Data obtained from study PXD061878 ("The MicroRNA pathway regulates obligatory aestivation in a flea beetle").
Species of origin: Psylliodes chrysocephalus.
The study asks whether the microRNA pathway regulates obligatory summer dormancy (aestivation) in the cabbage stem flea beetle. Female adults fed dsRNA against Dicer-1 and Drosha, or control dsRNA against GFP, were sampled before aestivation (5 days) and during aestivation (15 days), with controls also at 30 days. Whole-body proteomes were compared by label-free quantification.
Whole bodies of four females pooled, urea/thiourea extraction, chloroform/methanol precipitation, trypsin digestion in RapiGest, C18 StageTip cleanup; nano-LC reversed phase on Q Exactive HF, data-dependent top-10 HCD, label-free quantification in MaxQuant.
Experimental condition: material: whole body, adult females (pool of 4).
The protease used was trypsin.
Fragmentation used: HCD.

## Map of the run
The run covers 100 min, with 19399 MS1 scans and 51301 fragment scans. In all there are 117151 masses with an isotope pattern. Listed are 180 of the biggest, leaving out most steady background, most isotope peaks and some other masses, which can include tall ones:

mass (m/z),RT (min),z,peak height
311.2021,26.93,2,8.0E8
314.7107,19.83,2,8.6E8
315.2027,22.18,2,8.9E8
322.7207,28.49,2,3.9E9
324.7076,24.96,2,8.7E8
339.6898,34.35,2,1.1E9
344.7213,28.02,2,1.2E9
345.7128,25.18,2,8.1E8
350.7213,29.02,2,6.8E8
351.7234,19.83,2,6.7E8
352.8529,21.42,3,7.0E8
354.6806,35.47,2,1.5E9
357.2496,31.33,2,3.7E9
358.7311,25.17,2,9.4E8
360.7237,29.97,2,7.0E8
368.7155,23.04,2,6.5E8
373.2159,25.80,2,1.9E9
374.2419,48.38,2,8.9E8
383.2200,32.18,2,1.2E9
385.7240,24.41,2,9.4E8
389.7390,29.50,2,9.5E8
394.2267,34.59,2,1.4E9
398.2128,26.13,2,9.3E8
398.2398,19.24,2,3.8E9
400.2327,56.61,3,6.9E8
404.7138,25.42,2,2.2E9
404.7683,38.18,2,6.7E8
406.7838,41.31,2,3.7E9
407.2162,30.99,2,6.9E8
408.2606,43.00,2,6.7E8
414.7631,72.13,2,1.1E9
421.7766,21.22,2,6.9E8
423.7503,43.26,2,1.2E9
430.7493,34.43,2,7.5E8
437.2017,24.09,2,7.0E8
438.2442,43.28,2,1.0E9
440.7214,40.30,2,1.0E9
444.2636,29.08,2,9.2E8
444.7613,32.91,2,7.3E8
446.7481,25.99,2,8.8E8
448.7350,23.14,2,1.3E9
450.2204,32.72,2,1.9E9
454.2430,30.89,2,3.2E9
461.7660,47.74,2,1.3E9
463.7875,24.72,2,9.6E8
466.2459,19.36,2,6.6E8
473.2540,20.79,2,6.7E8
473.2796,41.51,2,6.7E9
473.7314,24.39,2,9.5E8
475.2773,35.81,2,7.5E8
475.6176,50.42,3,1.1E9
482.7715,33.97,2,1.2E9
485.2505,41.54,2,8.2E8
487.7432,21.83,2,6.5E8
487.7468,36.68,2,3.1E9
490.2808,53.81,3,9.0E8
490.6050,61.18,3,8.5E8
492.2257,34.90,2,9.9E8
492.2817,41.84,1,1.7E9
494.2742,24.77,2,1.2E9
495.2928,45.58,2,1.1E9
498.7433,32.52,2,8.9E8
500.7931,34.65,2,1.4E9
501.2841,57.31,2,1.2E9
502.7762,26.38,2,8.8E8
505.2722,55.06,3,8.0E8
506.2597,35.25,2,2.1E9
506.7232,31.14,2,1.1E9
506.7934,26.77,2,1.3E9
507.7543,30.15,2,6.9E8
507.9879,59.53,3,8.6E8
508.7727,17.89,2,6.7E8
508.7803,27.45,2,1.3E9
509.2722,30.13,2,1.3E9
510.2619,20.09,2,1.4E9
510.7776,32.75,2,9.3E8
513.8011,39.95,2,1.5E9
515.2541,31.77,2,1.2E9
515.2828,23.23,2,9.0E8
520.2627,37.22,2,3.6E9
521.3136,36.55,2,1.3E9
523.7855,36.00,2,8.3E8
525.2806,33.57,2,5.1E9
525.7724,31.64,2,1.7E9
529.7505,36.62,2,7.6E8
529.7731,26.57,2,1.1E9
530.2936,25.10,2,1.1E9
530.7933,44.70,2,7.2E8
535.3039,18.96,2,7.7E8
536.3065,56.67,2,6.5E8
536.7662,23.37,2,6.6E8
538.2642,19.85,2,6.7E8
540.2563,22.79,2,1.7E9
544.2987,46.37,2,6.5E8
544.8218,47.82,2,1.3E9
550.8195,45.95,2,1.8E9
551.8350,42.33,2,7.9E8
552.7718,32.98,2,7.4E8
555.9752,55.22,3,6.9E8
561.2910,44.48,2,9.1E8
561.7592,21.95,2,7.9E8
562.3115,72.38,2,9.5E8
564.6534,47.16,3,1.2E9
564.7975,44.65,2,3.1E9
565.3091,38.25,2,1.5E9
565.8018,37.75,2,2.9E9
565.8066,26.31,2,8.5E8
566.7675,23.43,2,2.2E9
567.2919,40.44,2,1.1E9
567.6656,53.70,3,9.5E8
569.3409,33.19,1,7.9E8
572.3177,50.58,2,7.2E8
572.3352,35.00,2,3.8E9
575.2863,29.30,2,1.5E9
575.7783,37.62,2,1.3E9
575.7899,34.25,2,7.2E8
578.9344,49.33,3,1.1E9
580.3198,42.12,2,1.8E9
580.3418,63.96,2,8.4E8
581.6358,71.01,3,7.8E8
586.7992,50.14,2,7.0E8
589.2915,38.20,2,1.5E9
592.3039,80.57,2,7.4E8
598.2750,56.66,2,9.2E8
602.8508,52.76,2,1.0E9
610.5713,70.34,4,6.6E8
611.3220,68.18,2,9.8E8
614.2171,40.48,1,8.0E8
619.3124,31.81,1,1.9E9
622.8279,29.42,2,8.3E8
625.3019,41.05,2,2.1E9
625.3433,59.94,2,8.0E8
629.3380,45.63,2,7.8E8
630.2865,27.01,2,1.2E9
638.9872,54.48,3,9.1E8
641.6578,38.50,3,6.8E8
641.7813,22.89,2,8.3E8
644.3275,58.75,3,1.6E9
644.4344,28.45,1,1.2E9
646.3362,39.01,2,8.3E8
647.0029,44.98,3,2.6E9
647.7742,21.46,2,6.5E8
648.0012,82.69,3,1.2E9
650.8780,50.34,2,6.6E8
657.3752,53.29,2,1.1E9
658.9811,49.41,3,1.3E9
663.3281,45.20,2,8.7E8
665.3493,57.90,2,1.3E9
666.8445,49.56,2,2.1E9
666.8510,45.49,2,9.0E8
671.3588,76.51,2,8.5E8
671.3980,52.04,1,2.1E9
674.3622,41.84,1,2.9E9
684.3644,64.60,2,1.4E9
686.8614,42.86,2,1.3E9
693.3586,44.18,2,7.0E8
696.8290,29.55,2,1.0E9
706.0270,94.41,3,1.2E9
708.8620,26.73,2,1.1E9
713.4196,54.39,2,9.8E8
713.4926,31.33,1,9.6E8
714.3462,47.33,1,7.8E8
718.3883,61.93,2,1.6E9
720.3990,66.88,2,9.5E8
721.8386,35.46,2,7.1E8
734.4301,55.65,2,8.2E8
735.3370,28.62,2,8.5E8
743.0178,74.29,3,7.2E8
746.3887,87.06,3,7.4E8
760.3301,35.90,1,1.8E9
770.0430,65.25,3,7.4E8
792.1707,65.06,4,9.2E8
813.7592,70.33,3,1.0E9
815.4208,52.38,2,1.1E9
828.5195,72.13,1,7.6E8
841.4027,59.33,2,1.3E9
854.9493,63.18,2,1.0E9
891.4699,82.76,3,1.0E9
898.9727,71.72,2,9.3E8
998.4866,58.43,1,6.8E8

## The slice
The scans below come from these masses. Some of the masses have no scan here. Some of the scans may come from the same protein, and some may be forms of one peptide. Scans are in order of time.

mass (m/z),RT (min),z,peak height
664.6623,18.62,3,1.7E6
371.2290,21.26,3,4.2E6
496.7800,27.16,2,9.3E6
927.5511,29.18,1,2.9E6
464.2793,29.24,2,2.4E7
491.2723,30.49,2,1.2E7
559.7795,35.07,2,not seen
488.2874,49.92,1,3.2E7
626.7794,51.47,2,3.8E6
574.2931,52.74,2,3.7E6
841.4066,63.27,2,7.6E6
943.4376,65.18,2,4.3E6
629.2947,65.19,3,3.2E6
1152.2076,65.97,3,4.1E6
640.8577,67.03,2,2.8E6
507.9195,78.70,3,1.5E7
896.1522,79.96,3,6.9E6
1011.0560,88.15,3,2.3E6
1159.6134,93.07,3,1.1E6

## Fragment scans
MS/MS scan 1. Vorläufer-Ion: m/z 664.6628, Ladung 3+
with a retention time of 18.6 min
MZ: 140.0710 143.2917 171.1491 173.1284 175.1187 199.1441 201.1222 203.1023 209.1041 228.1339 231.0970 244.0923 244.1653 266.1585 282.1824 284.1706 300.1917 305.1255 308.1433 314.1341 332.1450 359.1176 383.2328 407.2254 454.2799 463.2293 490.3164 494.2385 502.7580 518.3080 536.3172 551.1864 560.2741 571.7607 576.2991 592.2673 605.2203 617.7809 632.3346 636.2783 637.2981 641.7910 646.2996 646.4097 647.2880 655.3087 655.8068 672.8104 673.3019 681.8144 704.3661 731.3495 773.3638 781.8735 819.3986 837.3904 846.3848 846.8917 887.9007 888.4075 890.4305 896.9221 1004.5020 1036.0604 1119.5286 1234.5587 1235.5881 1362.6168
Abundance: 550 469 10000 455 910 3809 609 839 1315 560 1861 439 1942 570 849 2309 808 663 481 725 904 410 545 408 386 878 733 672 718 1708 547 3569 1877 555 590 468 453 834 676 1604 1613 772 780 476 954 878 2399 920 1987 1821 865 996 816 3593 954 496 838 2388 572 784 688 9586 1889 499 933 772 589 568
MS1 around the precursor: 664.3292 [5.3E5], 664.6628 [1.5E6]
Fragment matches:
mz,ion
175.1187,y1 +R
463.2293,y4 +SNS
576.2991,y5 +L
704.3661,y6 +Q
819.3986,y7 +D
1004.5020,y9 +GK
502.7580,y9(2+)
1119.5286,y10 +N(deam)
560.2741,y10(2+)
1234.5587,y11 +D
617.7809,y11(2+)
1362.6168,y12 +Q
681.8144,y12(2+)
731.3495,y13(2+) +V
781.8735,y14(2+) +T
846.3848,y15(2+) +E
896.9221,y16(2+) +T
199.1441,b2 +VV
300.1917,b3 +T
494.2385,y9-NH3(2+)
672.8104,y12-H2O(2+)
673.3019,y12-NH3(2+)
773.3638,y14-NH3(2+)
837.3904,y15-H2O(2+)
887.9007,y16-H2O(2+)
888.4075,y16-NH3(2+)
282.1824,b3-H2O
171.1491,a2
173.1284,internal-VT-CO
201.1222,internal-VT
203.1023,internal-TE-CO
228.1339,internal-VQ
231.0970,internal-TE
244.0923,internal-QD
314.1341,internal-TET-H2O
332.1450,internal-TET
359.1176,internal-QDN(deam)
846.8917,y15(2+)+i
Suggested sequence: VVTETVQDN(deam)GKDQLSNSR at M+1
Estimated confidence: more likely than not
Competing matches: none close
Source protein: Uncharacterized protein (PSYICH_LOCUS1639, A0A9P0CLT3), if the peptide is right

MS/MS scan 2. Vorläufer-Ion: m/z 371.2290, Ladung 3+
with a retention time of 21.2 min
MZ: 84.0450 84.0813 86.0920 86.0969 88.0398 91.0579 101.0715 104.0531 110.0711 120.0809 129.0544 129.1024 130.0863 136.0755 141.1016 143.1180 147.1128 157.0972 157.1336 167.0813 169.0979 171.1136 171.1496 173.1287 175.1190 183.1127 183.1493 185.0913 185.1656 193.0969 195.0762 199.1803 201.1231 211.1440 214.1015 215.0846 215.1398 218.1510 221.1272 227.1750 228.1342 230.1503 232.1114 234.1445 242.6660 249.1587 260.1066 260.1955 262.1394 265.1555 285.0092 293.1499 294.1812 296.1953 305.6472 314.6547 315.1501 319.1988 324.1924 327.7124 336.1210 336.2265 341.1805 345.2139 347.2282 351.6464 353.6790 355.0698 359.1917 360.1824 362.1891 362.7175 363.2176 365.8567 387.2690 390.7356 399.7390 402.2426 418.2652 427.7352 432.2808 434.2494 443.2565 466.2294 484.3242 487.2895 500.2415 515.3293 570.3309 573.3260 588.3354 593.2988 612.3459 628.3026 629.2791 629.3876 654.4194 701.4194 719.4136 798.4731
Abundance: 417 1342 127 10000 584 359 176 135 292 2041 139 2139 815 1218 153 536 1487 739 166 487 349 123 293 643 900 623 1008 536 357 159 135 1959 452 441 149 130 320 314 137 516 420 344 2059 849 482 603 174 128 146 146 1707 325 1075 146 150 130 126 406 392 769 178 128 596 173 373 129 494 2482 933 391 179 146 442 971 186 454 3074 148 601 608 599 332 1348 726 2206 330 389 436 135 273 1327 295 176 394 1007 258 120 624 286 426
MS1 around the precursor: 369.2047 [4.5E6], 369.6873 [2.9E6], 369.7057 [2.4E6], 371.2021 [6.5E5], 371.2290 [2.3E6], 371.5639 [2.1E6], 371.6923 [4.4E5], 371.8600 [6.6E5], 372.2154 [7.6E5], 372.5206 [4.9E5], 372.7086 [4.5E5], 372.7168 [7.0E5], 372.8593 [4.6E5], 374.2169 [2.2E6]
Fragment matches:
mz,ion
147.1128,y1 +K
262.1394,y2 +D
359.1917,y3 +P
487.2895,y4 +K
588.3354,y5 +T
701.4194,y6 +I
798.4731,y7 +P
399.7390,y7(2+)
443.2565,y8(2+) +S
227.1750,b2 +LL
129.1024,y1-H2O
130.0863,y1-NH3
341.1805,y3-H2O
570.3309,y5-H2O
390.7356,y7-H2O(2+)
434.2494,y8-H2O(2+)
296.1953,b3-H2O
199.1803,a2
84.0813,K-NH3 immonium
86.0969,L/I immonium
88.0398,D immonium
Suggested sequence: LLSPITKPDK
Estimated confidence: almost certain
Competing matches: none close
Source protein: Fumarylacetoacetase-like C-terminal domain-containing protein (PSYICH_LOCUS242, A0A9P0CI36)

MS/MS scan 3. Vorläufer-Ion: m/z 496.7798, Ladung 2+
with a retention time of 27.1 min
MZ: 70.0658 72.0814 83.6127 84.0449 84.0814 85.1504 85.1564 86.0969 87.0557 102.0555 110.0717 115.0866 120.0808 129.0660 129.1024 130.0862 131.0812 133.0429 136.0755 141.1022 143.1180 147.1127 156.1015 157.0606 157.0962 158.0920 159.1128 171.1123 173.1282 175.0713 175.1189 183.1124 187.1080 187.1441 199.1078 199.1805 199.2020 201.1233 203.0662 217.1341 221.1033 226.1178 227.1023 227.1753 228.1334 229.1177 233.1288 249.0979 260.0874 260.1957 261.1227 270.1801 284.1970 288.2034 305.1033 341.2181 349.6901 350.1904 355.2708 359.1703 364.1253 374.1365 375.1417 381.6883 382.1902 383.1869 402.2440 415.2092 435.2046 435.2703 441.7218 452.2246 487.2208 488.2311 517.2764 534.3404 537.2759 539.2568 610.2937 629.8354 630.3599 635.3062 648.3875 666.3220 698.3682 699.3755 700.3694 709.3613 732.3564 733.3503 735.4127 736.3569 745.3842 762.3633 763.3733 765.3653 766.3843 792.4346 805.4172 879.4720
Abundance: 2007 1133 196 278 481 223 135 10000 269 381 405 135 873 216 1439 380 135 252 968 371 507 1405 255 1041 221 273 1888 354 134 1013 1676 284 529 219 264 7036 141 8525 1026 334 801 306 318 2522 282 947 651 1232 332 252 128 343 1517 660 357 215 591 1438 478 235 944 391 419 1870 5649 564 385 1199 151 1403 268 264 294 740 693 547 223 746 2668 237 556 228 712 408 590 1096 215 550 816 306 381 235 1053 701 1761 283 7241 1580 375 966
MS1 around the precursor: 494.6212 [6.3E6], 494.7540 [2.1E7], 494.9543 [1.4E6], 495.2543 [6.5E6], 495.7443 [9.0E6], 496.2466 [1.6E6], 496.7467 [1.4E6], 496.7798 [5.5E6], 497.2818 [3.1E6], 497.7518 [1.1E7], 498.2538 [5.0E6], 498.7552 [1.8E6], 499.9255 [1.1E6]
Fragment matches:
mz,ion
175.1189,y1 +R
452.2246,y3 +NY
539.2568,y4 +S
610.2937,y5 +A
709.3613,y6 +V
766.3843,y7 +G
879.4720,y8 +L
227.1753,b2 +IL
284.1970,b3 +G
158.0920,y1-NH3
199.1805,a2
228.1334,internal-GVA
270.1801,internal-LGV
341.2181,internal-LGVA
72.0814,V immonium
86.0969,L/I immonium
87.0557,N immonium
136.0755,Y immonium
Suggested sequence: ILGVASNYR
Estimated confidence: almost certain
Competing matches: none close
Source protein: Fumarylacetoacetase-like C-terminal domain-containing protein (PSYICH_LOCUS242, A0A9P0CI36)
Probably mixed in: SDGSNVFLR, 2+, precursor 497.75. Ions: b2 203.0662, b3 260.0874, y2 288.2034, y3 435.2703, y4 534.3404, y6 735.4127, y7 792.4346

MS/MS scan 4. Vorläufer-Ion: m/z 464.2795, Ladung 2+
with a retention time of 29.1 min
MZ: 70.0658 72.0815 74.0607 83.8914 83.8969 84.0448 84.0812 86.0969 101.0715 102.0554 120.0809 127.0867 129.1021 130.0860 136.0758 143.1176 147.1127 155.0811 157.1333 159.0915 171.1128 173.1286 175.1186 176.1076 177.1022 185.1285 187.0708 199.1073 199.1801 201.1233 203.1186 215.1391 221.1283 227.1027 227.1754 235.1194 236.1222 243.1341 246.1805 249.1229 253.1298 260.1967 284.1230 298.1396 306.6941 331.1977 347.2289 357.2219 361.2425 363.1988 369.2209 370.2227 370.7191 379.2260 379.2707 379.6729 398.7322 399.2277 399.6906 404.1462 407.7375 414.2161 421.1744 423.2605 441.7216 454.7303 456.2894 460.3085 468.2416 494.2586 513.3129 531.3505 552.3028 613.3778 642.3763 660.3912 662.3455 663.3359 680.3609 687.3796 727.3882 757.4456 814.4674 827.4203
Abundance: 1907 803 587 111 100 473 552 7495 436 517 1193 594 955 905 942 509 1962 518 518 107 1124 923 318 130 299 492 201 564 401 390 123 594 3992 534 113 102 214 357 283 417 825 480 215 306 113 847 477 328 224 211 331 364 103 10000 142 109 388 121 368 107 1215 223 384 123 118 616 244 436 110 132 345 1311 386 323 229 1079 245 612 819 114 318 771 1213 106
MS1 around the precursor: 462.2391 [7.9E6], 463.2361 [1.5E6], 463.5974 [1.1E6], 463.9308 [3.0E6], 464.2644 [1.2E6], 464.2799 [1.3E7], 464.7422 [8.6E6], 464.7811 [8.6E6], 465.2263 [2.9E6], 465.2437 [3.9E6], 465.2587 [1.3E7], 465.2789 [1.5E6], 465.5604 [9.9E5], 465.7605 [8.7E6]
Fragment matches:
mz,ion
147.1127,y1 +K
246.1805,y2 +V
347.2289,y3 +T
460.3085,y4 +L
531.3505,y5 +A
660.3912,y6 +E
757.4456,y7 +P
379.2260,y7(2+)
814.4674,y8 +G
407.7375,y8(2+)
171.1128,b2 +LG
468.2416,b5 +PEA
129.1021,y1-H2O
130.0860,y1-NH3
642.3763,y6-H2O
370.2227,y7-H2O(2+)
398.7322,y8-H2O(2+)
399.2277,y8-NH3(2+)
143.1176,a2
127.0867,internal-GP-CO
155.0811,internal-GP
157.1333,internal-AL-CO
173.1286,internal-TV-CO
185.1285,internal-AL
199.1073,internal-PE-CO
201.1233,internal-TV
215.1391,internal-LT
227.1027,internal-PE
284.1230,internal-GPE
298.1396,internal-PEA
70.0658,P immonium
72.0815,V immonium
74.0607,T immonium
84.0448,E-H2O immonium
84.0812,K-NH3 immonium
86.0969,L/I immonium
102.0554,E immonium
Suggested sequence: LGPEALTVK
Estimated confidence: almost certain
Competing matches: none close
Source protein: Gamma-interferon-inducible lysosomal thiol reductase (PSYICH_LOCUS9302, A0A9P0GB27)

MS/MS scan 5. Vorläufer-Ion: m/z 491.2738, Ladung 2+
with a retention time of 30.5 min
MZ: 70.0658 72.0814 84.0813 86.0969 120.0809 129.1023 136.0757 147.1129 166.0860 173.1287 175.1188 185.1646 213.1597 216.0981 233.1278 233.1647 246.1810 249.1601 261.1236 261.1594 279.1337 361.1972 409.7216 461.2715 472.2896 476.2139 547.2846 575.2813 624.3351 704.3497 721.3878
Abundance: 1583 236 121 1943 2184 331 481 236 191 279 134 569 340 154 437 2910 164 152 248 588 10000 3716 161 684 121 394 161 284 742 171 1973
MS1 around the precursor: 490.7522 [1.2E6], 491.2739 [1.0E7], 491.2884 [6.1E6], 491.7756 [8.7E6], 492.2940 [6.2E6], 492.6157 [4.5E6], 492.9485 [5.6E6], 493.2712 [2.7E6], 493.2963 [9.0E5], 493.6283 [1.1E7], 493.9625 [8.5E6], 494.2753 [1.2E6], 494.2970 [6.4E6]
Fragment matches:
mz,ion
147.1129,y1 +K
246.1810,y2 +V
461.2715,y4 +SQ
624.3351,y5 +Y
721.3878,y6 +P
361.1972,y6(2+)
261.1594,b2 +LF
129.1023,y1-H2O
233.1647,a2
216.0981,internal-SQ
233.1278,internal-PY-CO
261.1236,internal-PY
476.2139,internal-PYSQ
575.2813,internal-PYSQV
70.0658,P immonium
72.0814,V immonium
84.0813,K-NH3 immonium
86.0969,L/I immonium
120.0809,F immonium
136.0757,Y immonium
Suggested sequence: LFPYSQVK
Estimated confidence: almost certain
Competing matches: none close
Source protein: Gamma-interferon-inducible lysosomal thiol reductase (PSYICH_LOCUS9302, A0A9P0GB27)

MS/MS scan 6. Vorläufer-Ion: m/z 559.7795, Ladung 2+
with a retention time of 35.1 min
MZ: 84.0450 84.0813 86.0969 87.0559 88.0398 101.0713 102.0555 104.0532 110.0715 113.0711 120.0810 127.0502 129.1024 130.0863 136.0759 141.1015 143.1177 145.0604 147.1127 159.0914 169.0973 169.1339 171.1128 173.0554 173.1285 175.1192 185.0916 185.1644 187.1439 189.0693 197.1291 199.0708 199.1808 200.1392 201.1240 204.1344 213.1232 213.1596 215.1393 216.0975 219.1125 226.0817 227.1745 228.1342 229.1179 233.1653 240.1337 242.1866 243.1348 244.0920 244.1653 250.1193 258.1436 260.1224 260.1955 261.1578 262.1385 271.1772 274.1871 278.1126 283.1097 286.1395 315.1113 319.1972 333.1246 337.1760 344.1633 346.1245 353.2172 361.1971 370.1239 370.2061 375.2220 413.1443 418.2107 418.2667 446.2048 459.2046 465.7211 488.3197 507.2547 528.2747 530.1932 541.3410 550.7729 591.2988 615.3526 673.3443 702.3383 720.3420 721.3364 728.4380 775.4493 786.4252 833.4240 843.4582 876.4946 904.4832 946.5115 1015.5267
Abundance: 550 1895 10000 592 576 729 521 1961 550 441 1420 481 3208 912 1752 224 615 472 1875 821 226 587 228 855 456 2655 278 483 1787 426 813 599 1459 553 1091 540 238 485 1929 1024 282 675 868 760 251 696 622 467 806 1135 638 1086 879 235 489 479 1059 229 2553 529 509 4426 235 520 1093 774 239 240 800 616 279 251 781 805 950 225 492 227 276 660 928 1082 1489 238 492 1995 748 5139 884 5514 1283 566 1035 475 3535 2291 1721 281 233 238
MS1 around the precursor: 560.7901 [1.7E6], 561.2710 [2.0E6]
Fragment matches:
mz,ion
147.1127,y1 +K
262.1385,y2 +D
375.2220,y3 +I
591.2988,y5 +SE
720.3420,y6 +E
833.4240,y7 +L
946.5115,y8 +L
173.0554,b2 +GD
286.1395,b3 +L
129.1024,y1-H2O
130.0863,y1-NH3
702.3383,y6-H2O
145.0604,a2
258.1436,a3
550.7729,precursor-H2O(2+)
346.1245,internal-ESE
459.2046,internal-LESE
84.0450,E-H2O immonium
84.0813,K-NH3 immonium
86.0969,L/I immonium
88.0398,D immonium
102.0555,E immonium
Suggested sequence: GDLLESEIDK
Estimated confidence: highly likely
Competing matches: none close
Source protein: Fumarylacetoacetase-like C-terminal domain-containing protein (PSYICH_LOCUS242, A0A9P0CI36)

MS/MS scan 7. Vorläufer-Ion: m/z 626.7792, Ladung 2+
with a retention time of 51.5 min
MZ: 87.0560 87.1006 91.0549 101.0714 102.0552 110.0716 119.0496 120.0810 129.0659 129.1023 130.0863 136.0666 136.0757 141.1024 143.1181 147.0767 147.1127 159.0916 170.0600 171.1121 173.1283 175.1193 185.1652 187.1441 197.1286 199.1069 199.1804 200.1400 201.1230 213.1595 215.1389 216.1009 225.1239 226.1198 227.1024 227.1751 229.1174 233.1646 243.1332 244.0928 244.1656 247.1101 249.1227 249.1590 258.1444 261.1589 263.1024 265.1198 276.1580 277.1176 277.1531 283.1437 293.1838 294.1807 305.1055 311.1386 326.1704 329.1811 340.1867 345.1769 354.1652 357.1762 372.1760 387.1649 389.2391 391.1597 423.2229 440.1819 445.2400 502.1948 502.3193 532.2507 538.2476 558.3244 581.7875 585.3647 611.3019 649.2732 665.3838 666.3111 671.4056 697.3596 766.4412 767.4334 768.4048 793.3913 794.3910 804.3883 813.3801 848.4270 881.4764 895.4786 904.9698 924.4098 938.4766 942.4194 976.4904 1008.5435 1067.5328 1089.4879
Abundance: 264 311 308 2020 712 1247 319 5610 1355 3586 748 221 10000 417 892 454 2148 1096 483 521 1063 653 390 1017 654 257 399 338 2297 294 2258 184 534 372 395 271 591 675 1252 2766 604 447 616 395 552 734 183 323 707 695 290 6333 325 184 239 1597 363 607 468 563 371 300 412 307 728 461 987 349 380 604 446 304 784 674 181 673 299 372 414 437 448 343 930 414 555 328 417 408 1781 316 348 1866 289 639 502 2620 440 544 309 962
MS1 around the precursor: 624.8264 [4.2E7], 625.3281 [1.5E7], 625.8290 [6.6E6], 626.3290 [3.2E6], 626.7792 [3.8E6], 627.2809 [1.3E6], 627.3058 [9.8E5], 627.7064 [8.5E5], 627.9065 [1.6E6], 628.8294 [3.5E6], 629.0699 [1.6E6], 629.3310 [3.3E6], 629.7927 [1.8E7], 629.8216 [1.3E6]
Fragment matches:
mz,ion
147.1127,y1 +K
276.1580,y2 +E
423.2229,y3 +F
538.2476,y4 +D
666.3111,y5 +Q
813.3801,y6 +F
942.4194,y7 +E
1089.4879,y8 +F
311.1386,b2 +YF
440.1819,b3 +E
129.1023,y1-H2O
130.0863,y1-NH3
258.1444,y2-H2O
924.4098,y7-H2O
283.1437,a2
244.0928,internal-QD
249.1227,internal-FE-CO
263.1024,internal-DF
277.1176,internal-FE
391.1597,internal-FQD
101.0714,Q immonium
102.0552,E immonium
120.0810,F immonium
136.0757,Y immonium
Suggested sequence: YFEFQDFEK
Estimated confidence: almost certain
Competing matches: none close
Source protein: Dynamin-type G domain-containing protein (PSYICH_LOCUS12733, A0A9P0GED9)
Probably mixed in: FKNEGDIYQLIISNPK, 3+, precursor 627.00. Ions: y2 244.1656, y4 445.2400, y5 558.3244, y6 671.4056, b7 804.3883

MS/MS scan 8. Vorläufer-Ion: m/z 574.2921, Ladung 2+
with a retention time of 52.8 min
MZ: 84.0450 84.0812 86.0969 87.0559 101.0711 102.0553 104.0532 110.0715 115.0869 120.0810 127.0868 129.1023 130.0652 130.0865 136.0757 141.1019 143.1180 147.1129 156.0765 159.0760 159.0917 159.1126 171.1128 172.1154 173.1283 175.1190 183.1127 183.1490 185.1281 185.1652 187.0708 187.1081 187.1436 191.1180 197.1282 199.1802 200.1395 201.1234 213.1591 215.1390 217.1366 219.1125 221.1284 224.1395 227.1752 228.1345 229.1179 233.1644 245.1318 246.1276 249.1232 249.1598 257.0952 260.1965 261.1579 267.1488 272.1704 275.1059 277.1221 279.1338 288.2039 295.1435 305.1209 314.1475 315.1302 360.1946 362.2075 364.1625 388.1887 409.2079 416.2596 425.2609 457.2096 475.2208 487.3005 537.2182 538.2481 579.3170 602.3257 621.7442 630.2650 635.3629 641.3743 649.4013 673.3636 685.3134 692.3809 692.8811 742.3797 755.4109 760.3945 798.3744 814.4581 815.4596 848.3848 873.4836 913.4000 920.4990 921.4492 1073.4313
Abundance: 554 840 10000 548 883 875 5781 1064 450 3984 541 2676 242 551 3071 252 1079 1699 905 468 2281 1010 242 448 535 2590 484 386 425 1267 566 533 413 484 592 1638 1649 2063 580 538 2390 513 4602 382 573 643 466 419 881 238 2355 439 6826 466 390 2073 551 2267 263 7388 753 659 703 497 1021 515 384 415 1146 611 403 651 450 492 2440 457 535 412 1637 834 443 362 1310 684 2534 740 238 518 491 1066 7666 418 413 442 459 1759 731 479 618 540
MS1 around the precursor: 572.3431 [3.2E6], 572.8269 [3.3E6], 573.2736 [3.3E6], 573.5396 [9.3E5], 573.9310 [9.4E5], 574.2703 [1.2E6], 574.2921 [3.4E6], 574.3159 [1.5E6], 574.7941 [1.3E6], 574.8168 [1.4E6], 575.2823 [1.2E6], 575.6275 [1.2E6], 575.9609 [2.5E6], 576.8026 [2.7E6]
Fragment matches:
mz,ion
175.1190,y1 +R
288.2039,y2 +I
416.2596,y3 +Q
487.3005,y4 +A
602.3257,y5 +D
673.3636,y6 +A
760.3945,y7 +S
873.4836,y8 +L
275.1059,b2 +(ac)-TM
388.1887,b3 +L
475.2208,b4 +S
742.3797,y7-H2O
257.0952,b2-H2O
457.2096,b4-H2O
360.1946,a3
315.1302,internal-DAQ
84.0450,Q-NH3 immonium
86.0969,L/I immonium
101.0711,Q immonium
104.0532,M immonium
Suggested sequence: (ac)-TMLSADAQIR
Estimated confidence: almost certain
Competing matches: none close
Source protein: Uncharacterized protein (PSYICH_LOCUS10326, A0A9P0D3S1)

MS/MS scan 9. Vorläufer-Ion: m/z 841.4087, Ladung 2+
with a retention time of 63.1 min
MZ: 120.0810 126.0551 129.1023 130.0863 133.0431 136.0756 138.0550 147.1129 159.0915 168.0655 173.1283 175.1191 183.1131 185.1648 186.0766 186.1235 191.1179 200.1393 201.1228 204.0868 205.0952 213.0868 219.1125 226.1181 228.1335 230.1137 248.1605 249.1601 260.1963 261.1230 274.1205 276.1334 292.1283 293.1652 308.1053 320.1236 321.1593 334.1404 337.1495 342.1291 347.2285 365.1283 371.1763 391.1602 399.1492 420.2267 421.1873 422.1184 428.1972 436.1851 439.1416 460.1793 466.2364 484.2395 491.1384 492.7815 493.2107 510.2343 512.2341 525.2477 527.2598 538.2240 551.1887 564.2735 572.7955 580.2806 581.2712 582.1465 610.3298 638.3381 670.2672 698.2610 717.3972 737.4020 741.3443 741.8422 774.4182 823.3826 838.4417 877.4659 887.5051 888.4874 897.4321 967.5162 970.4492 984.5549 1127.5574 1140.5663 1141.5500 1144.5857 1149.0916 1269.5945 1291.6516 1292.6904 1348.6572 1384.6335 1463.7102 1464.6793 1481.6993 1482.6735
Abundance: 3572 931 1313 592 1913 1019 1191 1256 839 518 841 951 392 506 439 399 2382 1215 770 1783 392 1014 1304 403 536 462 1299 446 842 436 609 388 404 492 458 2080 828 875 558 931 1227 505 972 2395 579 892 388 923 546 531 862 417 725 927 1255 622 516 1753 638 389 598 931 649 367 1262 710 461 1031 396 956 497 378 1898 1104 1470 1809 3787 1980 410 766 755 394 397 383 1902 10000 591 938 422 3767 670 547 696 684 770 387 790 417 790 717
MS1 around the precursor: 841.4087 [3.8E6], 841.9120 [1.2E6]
Fragment matches:
mz,ion
147.1129,y1 +K
248.1605,y2 +T
347.2285,y3 +V
717.3972,y6 +PC(cam)I
774.4182,y7 +G
887.5051,y8 +L
984.5549,y9 +P
492.7815,y9(2+)
1144.5857,y10 +C(cam)
572.7955,y10(2+)
1291.6516,y11 +F
1463.7102,y13 +DG
219.1125,b2 +AF
334.1404,b3 +D
391.1602,b4 +G
538.2240,b5 +F
698.2610,b6 +C(cam)
129.1023,y1-H2O
130.0863,y1-NH3
1127.5574,y10-NH3
191.1179,a2
510.2343,a5
670.2672,a6
173.1283,internal-VT-CO
183.1131,internal-VT-H2O
201.1228,internal-VT
205.0952,internal-GF
274.1205,internal-C(cam)I
308.1053,internal-FC(cam)
320.1236,internal-FDG
365.1283,internal-GFC(cam)
371.1763,internal-C(cam)PL
428.1972,internal-C(cam)PLG
525.2477,internal-PLGPC(cam)
120.0810,F immonium
133.0431,C(cam) immonium
Suggested sequence: AFDGFC(cam)PLGPC(cam)IVTK
Estimated confidence: almost certain
Competing matches: none close
Source protein: Fumarylacetoacetase-like C-terminal domain-containing protein (PSYICH_LOCUS242, A0A9P0CI36)

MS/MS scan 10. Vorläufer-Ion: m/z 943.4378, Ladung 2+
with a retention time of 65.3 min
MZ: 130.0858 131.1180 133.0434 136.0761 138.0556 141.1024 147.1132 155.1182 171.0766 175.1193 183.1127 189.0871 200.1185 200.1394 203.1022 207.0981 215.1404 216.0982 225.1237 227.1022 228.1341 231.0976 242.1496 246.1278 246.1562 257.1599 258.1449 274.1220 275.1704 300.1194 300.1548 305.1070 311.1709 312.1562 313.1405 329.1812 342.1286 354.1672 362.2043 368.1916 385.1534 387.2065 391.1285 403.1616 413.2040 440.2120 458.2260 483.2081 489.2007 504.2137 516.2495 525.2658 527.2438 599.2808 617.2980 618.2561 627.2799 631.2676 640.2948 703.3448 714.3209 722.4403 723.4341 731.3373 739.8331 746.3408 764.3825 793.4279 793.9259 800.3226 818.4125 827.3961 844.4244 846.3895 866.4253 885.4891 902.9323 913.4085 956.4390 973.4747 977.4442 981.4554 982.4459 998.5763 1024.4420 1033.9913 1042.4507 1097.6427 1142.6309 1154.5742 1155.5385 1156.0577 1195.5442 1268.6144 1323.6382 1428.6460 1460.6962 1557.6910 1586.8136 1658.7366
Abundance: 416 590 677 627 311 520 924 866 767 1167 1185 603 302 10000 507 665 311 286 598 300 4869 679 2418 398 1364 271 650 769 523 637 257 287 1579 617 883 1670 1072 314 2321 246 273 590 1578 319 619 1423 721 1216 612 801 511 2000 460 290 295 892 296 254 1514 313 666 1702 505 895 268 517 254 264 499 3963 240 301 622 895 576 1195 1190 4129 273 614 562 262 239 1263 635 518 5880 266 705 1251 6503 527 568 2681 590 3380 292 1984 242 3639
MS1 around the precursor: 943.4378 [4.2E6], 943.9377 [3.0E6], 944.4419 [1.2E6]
Fragment matches:
mz,ion
147.1132,y1 +K
275.1704,y2 +Q
362.2043,y3 +S
525.2658,y4 +Y
640.2948,y5 +D
800.3226,y6 +C(cam)
913.4085,y7 +L
1042.4507,y8 +E
1155.5385,y9 +L
1268.6144,y10 +L
1428.6460,y11 +C(cam)
1557.6910,y12 +E
1658.7366,y13 +T
228.1341,b2 +NI
329.1812,b3 +T
458.2260,b4 +E
618.2561,b5 +C(cam)
731.3373,b6 +L
844.4244,b7 +L
973.4747,b8 +E
130.0858,y1-NH3
257.1599,y2-H2O
258.1449,y2-NH3
1024.4420,y8-H2O
311.1709,b3-H2O
312.1562,b3-NH3
440.2120,b4-H2O
714.3209,b6-NH3
827.3961,b7-NH3
956.4390,b8-NH3
200.1394,a2
703.3448,a6
203.1022,internal-TE-CO
215.1404,internal-IT
216.0982,internal-SQ
231.0976,internal-TE
246.1278,internal-C(cam)L-CO
274.1220,internal-C(cam)L
385.1534,internal-EC(cam)L-H2O
387.2065,internal-C(cam)LL
391.1285,internal-TEC(cam)
403.1616,internal-EC(cam)L
504.2137,internal-ITEC(cam)
516.2495,internal-EC(cam)LL
133.0434,C(cam) immonium
136.0761,Y immonium
Suggested sequence: NITEC(cam)LLELC(cam)DYSQK
Estimated confidence: almost certain
Competing matches: none close
Source protein: Uncharacterized protein (PSYICH_LOCUS1639, A0A9P0CLT3)

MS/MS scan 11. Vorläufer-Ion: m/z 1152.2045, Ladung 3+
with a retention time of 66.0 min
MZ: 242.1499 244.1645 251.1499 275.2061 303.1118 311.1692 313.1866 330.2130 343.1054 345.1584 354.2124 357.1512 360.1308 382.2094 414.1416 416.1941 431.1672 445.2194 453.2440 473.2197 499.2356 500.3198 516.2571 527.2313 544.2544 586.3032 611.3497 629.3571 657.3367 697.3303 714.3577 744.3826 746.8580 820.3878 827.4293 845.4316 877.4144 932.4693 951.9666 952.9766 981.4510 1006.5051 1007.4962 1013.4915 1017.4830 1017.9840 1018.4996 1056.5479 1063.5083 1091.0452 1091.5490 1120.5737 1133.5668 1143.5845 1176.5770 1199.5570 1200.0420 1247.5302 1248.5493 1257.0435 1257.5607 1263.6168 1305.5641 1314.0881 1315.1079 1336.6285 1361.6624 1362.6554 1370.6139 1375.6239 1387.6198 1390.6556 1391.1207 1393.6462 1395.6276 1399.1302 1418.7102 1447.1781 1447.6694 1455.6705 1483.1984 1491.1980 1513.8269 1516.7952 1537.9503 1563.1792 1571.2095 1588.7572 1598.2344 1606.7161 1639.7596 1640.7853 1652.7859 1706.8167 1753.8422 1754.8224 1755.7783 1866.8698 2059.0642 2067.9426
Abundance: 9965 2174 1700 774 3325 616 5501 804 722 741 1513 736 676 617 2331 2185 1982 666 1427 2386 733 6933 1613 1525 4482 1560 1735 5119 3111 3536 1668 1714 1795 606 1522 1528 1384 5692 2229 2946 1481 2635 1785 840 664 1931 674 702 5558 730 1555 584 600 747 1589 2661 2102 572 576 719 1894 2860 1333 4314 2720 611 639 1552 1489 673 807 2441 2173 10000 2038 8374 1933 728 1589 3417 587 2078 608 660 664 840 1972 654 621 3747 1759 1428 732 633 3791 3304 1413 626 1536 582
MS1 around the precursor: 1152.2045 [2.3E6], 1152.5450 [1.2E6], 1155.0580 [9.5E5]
Fragment matches:
mz,ion
275.2061,y2 +KK
500.3198,y4 +PQ
629.3571,y5 +E
744.3826,y6 +D
845.4316,y7 +T
932.4693,y8 +S
1063.5083,y9 +M
1176.5770,y10 +I
1336.6285,y11 +C(cam)
1393.6462,y12 +G
697.3303,y12(2+)
746.8580,y13(2+) +V
1639.7596,y14 +F
820.3878,y14(2+)
1753.8422,y15 +N
877.4144,y15(2+)
2067.9426,y18 +NSI
1199.5570,y21(2+) +SNE
1257.0435,y22(2+) +D
1314.0881,y23(2+) +N
1370.6139,y24(2+) +L
1399.1302,y25(2+) +G
1455.6705,y26(2+) +L
1491.1980,y27(2+) +A
1571.2095,y28(2+) +C(cam)
1606.7161,y29(2+) +A
242.1499,b2 +IQ
313.1866,b3 +A
473.2197,b4 +C(cam)
544.2544,b5 +A
657.3367,b6 +L
714.3577,b7 +G
827.4293,b8 +L
611.3497,y5-H2O
1375.6239,y12-H2O
1248.5493,y22-NH3(2+)
1305.5641,y23-NH3(2+)
1390.6556,y25-NH3(2+)
1447.1781,y26-NH3(2+)
1598.2344,y29-NH3(2+)
527.2313,b5-NH3
445.2194,a4
516.2571,a5
303.1118,internal-AC(cam)A
345.1584,internal-C(cam)AL
354.2124,internal-PQK
360.1308,internal-QAC(cam)
416.1941,internal-AC(cam)AL
431.1672,internal-QAC(cam)A
1447.6694,y26-NH3(2+)+i
Suggested sequence: IQAC(cam)ALGLNDSNENSINFVGC(cam)IMSTDEPQKK at M+1
Estimated confidence: almost certain
Competing matches: none close
Source protein: Gamma-interferon-inducible lysosomal thiol reductase (PSYICH_LOCUS9302, A0A9P0GB27)

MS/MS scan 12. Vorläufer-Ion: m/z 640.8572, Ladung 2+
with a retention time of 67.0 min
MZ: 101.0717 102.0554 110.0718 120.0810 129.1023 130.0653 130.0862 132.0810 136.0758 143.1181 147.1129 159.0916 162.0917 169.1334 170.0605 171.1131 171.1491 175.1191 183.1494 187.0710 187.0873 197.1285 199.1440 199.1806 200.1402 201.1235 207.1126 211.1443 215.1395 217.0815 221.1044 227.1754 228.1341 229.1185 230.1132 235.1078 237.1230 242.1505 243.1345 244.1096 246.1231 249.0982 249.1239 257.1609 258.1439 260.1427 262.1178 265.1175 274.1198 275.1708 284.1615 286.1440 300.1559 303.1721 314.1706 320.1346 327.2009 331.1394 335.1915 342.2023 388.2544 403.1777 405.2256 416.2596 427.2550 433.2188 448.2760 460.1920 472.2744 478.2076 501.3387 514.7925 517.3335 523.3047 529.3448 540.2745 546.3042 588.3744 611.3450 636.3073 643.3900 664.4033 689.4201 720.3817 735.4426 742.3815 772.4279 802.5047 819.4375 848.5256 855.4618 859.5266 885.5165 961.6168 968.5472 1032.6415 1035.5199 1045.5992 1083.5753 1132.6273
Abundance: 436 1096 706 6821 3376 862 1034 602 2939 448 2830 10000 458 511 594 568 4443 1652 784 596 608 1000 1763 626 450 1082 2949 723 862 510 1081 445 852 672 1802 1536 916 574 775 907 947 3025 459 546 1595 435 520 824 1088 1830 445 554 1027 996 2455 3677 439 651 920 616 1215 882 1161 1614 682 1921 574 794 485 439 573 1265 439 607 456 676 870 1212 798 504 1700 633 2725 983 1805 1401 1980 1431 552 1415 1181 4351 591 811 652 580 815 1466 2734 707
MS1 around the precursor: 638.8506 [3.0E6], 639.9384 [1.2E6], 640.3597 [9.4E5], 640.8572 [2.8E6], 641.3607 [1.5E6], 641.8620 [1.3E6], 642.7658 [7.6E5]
Fragment matches:
mz,ion
147.1129,y1 +K
275.1708,y2 +Q
388.2544,y3 +I
501.3387,y4 +L
588.3744,y5 +S
689.4201,y6 +T
802.5047,y7 +L
859.5266,y8 +G
1045.5992,y9 +W
523.3047,y9(2+)
1132.6273,y10 +S
235.1078,b2 +FS
478.2076,b4 +WG
129.1023,y1-H2O
130.0862,y1-NH3
257.1609,y2-H2O
258.1439,y2-NH3
514.7925,y9-NH3(2+)
403.1777,b3-H2O
460.1920,b4-H2O
207.1126,a2
331.1394,internal-SWG
101.0717,Q immonium
120.0810,F immonium
159.0916,W immonium
Suggested sequence: FSWGLTSLIQK at M+1
Estimated confidence: almost certain
Competing matches: none close
Source protein: Dynamin-type G domain-containing protein (PSYICH_LOCUS12733, A0A9P0GED9)

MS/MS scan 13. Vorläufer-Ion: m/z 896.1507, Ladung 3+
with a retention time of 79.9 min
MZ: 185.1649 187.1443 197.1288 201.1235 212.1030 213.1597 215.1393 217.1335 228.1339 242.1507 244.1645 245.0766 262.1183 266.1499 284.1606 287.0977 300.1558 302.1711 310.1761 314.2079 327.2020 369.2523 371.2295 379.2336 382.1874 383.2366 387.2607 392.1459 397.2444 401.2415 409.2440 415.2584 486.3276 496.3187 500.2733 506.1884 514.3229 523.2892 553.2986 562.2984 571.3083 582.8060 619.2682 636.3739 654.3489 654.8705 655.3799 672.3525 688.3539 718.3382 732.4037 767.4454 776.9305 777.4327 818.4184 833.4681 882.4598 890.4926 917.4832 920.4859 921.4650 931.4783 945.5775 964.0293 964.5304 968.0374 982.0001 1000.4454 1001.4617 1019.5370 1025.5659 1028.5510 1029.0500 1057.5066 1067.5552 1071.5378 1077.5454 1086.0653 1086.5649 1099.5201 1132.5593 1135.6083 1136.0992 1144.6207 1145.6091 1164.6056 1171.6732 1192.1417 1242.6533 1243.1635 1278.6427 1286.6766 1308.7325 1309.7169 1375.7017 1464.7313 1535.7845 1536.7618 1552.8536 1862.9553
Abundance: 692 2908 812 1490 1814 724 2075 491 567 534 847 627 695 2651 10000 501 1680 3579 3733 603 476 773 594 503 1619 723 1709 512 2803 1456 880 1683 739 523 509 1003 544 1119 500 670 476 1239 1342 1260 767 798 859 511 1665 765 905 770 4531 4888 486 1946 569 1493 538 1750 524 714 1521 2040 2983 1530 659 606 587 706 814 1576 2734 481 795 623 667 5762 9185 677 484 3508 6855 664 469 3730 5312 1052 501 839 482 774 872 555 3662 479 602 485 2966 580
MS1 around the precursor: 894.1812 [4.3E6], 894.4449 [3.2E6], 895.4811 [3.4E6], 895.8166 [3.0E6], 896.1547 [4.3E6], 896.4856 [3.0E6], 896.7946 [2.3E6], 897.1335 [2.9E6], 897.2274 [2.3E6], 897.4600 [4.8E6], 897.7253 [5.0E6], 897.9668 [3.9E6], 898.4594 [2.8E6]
Fragment matches:
mz,ion
310.1761,y2 +YK
409.2440,y3 +V
523.2892,y4 +N
636.3739,y5 +L
945.5775,y8 +PLV
1171.6732,y10 +PE
1308.7325,y11 +H
654.8705,y11(2+)
1552.8536,y13 +PF
776.9305,y13(2+)
833.4681,y14(2+) +L
890.4926,y15(2+) +N
964.0293,y16(2+) +F
1028.5510,y17(2+) +E
1086.0653,y18(2+) +D
1135.6083,y19(2+) +V
1192.1417,y20(2+) +L
1242.6533,y21(2+) +T
201.1235,b2 +LS
302.1711,b3 +T
415.2584,b4 +L
514.3229,b5 +V
1019.5370,y17-H2O(2+)
1077.5454,y18-NH3(2+)
284.1606,b3-H2O
397.2444,b4-H2O
496.3187,b5-H2O
387.2607,a4
486.3276,a5
185.1649,internal-LV-CO
187.1443,internal-TL-CO
197.1288,internal-TL-H2O
213.1597,internal-LV
215.1393,internal-TL
228.1339,internal-NL
245.0766,internal-DE
262.1183,internal-FN
314.2079,internal-TLV
327.2020,internal-VLN
382.1874,internal-PFH
392.1459,internal-DEF
401.2415,internal-STLV
506.1884,internal-DEFN
777.4327,y13(2+)+i
964.5304,y16(2+)+i
1029.0500,y17(2+)+i
1086.5649,y18(2+)+i
1243.1635,y21(2+)+i
Suggested sequence: LSTLVDEFNLPFHPEPLVLNVYK at M+2
Estimated confidence: almost certain
Competing matches: none close
Source protein: Dynamin-type G domain-containing protein (PSYICH_LOCUS12733, A0A9P0GED9)

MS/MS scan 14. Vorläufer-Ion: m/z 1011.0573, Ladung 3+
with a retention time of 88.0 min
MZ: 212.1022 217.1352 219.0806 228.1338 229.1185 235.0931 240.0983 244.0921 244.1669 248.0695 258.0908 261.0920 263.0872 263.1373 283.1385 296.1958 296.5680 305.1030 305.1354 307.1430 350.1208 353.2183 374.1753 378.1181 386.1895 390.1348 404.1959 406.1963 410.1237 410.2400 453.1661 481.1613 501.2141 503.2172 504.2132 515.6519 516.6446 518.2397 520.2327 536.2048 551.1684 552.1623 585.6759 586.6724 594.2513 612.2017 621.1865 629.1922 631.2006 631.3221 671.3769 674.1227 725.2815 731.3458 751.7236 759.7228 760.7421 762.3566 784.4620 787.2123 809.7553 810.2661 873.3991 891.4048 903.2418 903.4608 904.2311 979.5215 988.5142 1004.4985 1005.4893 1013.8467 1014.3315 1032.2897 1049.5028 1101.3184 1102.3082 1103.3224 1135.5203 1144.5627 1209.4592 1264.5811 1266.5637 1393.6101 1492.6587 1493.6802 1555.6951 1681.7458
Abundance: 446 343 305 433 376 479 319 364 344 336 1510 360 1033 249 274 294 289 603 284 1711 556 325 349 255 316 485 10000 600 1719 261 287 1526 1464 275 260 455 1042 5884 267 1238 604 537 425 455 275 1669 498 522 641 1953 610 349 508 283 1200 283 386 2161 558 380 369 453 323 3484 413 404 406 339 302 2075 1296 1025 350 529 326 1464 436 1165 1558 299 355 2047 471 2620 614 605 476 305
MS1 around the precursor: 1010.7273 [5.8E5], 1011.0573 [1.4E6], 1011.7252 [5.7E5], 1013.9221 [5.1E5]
Fragment matches: nothing assigned
Suggested sequence: no reliable match

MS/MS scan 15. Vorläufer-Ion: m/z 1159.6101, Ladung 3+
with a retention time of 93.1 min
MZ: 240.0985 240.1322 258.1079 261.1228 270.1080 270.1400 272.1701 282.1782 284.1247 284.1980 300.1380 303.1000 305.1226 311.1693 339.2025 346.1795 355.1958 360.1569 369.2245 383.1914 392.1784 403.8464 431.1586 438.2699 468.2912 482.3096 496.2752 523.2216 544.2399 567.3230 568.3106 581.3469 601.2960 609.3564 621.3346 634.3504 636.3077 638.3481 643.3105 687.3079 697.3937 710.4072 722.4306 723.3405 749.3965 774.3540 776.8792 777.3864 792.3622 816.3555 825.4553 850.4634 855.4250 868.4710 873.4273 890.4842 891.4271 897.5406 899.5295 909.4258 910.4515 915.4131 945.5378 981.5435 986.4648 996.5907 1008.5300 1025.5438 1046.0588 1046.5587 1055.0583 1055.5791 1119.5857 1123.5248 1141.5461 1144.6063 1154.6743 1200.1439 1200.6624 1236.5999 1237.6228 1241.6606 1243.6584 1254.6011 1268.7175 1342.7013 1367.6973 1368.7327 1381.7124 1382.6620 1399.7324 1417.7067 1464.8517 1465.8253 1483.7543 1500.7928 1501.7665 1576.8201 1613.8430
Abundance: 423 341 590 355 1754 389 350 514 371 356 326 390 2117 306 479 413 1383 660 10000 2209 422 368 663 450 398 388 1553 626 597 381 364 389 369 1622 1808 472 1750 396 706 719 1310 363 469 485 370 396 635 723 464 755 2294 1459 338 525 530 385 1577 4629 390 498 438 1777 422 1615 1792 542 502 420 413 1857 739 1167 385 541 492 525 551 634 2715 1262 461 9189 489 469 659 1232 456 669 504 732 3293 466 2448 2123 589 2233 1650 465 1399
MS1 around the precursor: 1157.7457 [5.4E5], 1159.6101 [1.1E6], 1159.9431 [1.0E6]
Fragment matches:
mz,ion
272.1701,y2 +PR
369.2245,y3 +P
482.3096,y4 +I
697.3937,y6 +SQ
825.4553,y8 +GA
981.5435,y10 +GV
1144.6063,y11 +Y
1241.6606,y12 +P
621.3346,y12(2+)
1342.7013,y13 +T
1399.7324,y14 +G
1500.7928,y15 +T
1613.8430,y16 +L
1055.0583,y21(2+)
360.1569,b3 +MVE
523.2216,b4 +Y
636.3077,b5 +L
723.3405,b6 +S
909.4258,b8 +SV
1141.5461,b10 +MT
1254.6011,b11 +L
1367.6973,b12 +L
1381.7124,y14-H2O
1483.7543,y15-NH3
1046.0588,y21-H2O(2+)
1046.5587,y21-NH3(2+)
1368.7327,y27-NH3(2+)
792.3622,b7-H2O
891.4271,b8-H2O
1123.5248,b10-H2O
1236.5999,b11-H2O
261.1228,internal-PY
270.1080,internal-PGD
339.2025,internal-QIP
346.1795,internal-MTL
383.1914,internal-LPGD
392.1784,internal-VEY
496.2752,internal-PGDLI
609.3564,internal-PGDLIL
Suggested sequence: MVEYLSSVMTLLPGDLILTGTPYGVGASQIPPR at M+1
Estimated confidence: almost certain
Competing matches: none close
Source protein: Fumarylacetoacetase-like C-terminal domain-containing protein (PSYICH_LOCUS242, A0A9P0CI36)

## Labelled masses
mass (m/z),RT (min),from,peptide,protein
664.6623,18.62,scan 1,VVTETVQDN(deam)GKDQLSNSR at M+1 (uncertain),"Uncharacterized protein (A0A9P0CLT3), if the peptide is right"
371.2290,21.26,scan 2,LLSPITKPDK,Fumarylacetoacetase-like C-terminal domain-containing protein (A0A9P0CI36)
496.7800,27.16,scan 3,ILGVASNYR,Fumarylacetoacetase-like C-terminal domain-containing protein (A0A9P0CI36)
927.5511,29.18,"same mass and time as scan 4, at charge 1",LGPEALTVK,Gamma-interferon-inducible lysosomal thiol reductase (A0A9P0GB27)
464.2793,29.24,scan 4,LGPEALTVK,Gamma-interferon-inducible lysosomal thiol reductase (A0A9P0GB27)
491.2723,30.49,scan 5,LFPYSQVK,Gamma-interferon-inducible lysosomal thiol reductase (A0A9P0GB27)
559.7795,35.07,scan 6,GDLLESEIDK,Fumarylacetoacetase-like C-terminal domain-containing protein (A0A9P0CI36)
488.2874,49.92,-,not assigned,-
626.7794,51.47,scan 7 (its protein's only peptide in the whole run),YFEFQDFEK,Dynamin-type G domain-containing protein (A0A9P0GED9) (rests on one peptide)
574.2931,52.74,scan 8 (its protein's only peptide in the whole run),(ac)-TMLSADAQIR,Uncharacterized protein (A0A9P0D3S1) (rests on one peptide)
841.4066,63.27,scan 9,AFDGFC(cam)PLGPC(cam)IVTK,Fumarylacetoacetase-like C-terminal domain-containing protein (A0A9P0CI36)
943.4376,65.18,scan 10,NITEC(cam)LLELC(cam)DYSQK,Uncharacterized protein (A0A9P0CLT3)
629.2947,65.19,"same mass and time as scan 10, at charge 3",NITEC(cam)LLELC(cam)DYSQK,Uncharacterized protein (A0A9P0CLT3)
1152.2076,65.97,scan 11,IQAC(cam)ALGLNDSNENSINFVGC(cam)IMSTDEPQKK at M+1,Gamma-interferon-inducible lysosomal thiol reductase (A0A9P0GB27)
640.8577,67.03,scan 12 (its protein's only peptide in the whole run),FSWGLTSLIQK at M+1,Dynamin-type G domain-containing protein (A0A9P0GED9) (rests on one peptide)
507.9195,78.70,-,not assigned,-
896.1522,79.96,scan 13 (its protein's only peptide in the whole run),LSTLVDEFNLPFHPEPLVLNVYK at M+2,Dynamin-type G domain-containing protein (A0A9P0GED9) (rests on one peptide)
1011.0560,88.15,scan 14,not assigned,-
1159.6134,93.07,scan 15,MVEYLSSVMTLLPGDLILTGTPYGVGASQIPPR at M+1,Fumarylacetoacetase-like C-terminal domain-containing protein (A0A9P0CI36)

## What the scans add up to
- Scans 2, 3, 6, 9 and 15: 5 peptides of Fumarylacetoacetase-like C-terminal domain-containing protein (PSYICH_LOCUS242, A0A9P0CI36). These scans cover residues 83-101, 194-208, 243-275 and 280-289 of its 298 residues.
- Scans 4, 5 and 11: 3 peptides of Gamma-interferon-inducible lysosomal thiol reductase (PSYICH_LOCUS9302, A0A9P0GB27). These scans cover residues 48-64 and 86-116 of its 215 residues.
- Scans 7, 12 and 13: 3 peptides of Dynamin-type G domain-containing protein (PSYICH_LOCUS12733, A0A9P0GED9). These scans cover residues 340-348, 446-468 and 551-561 of its 764 residues.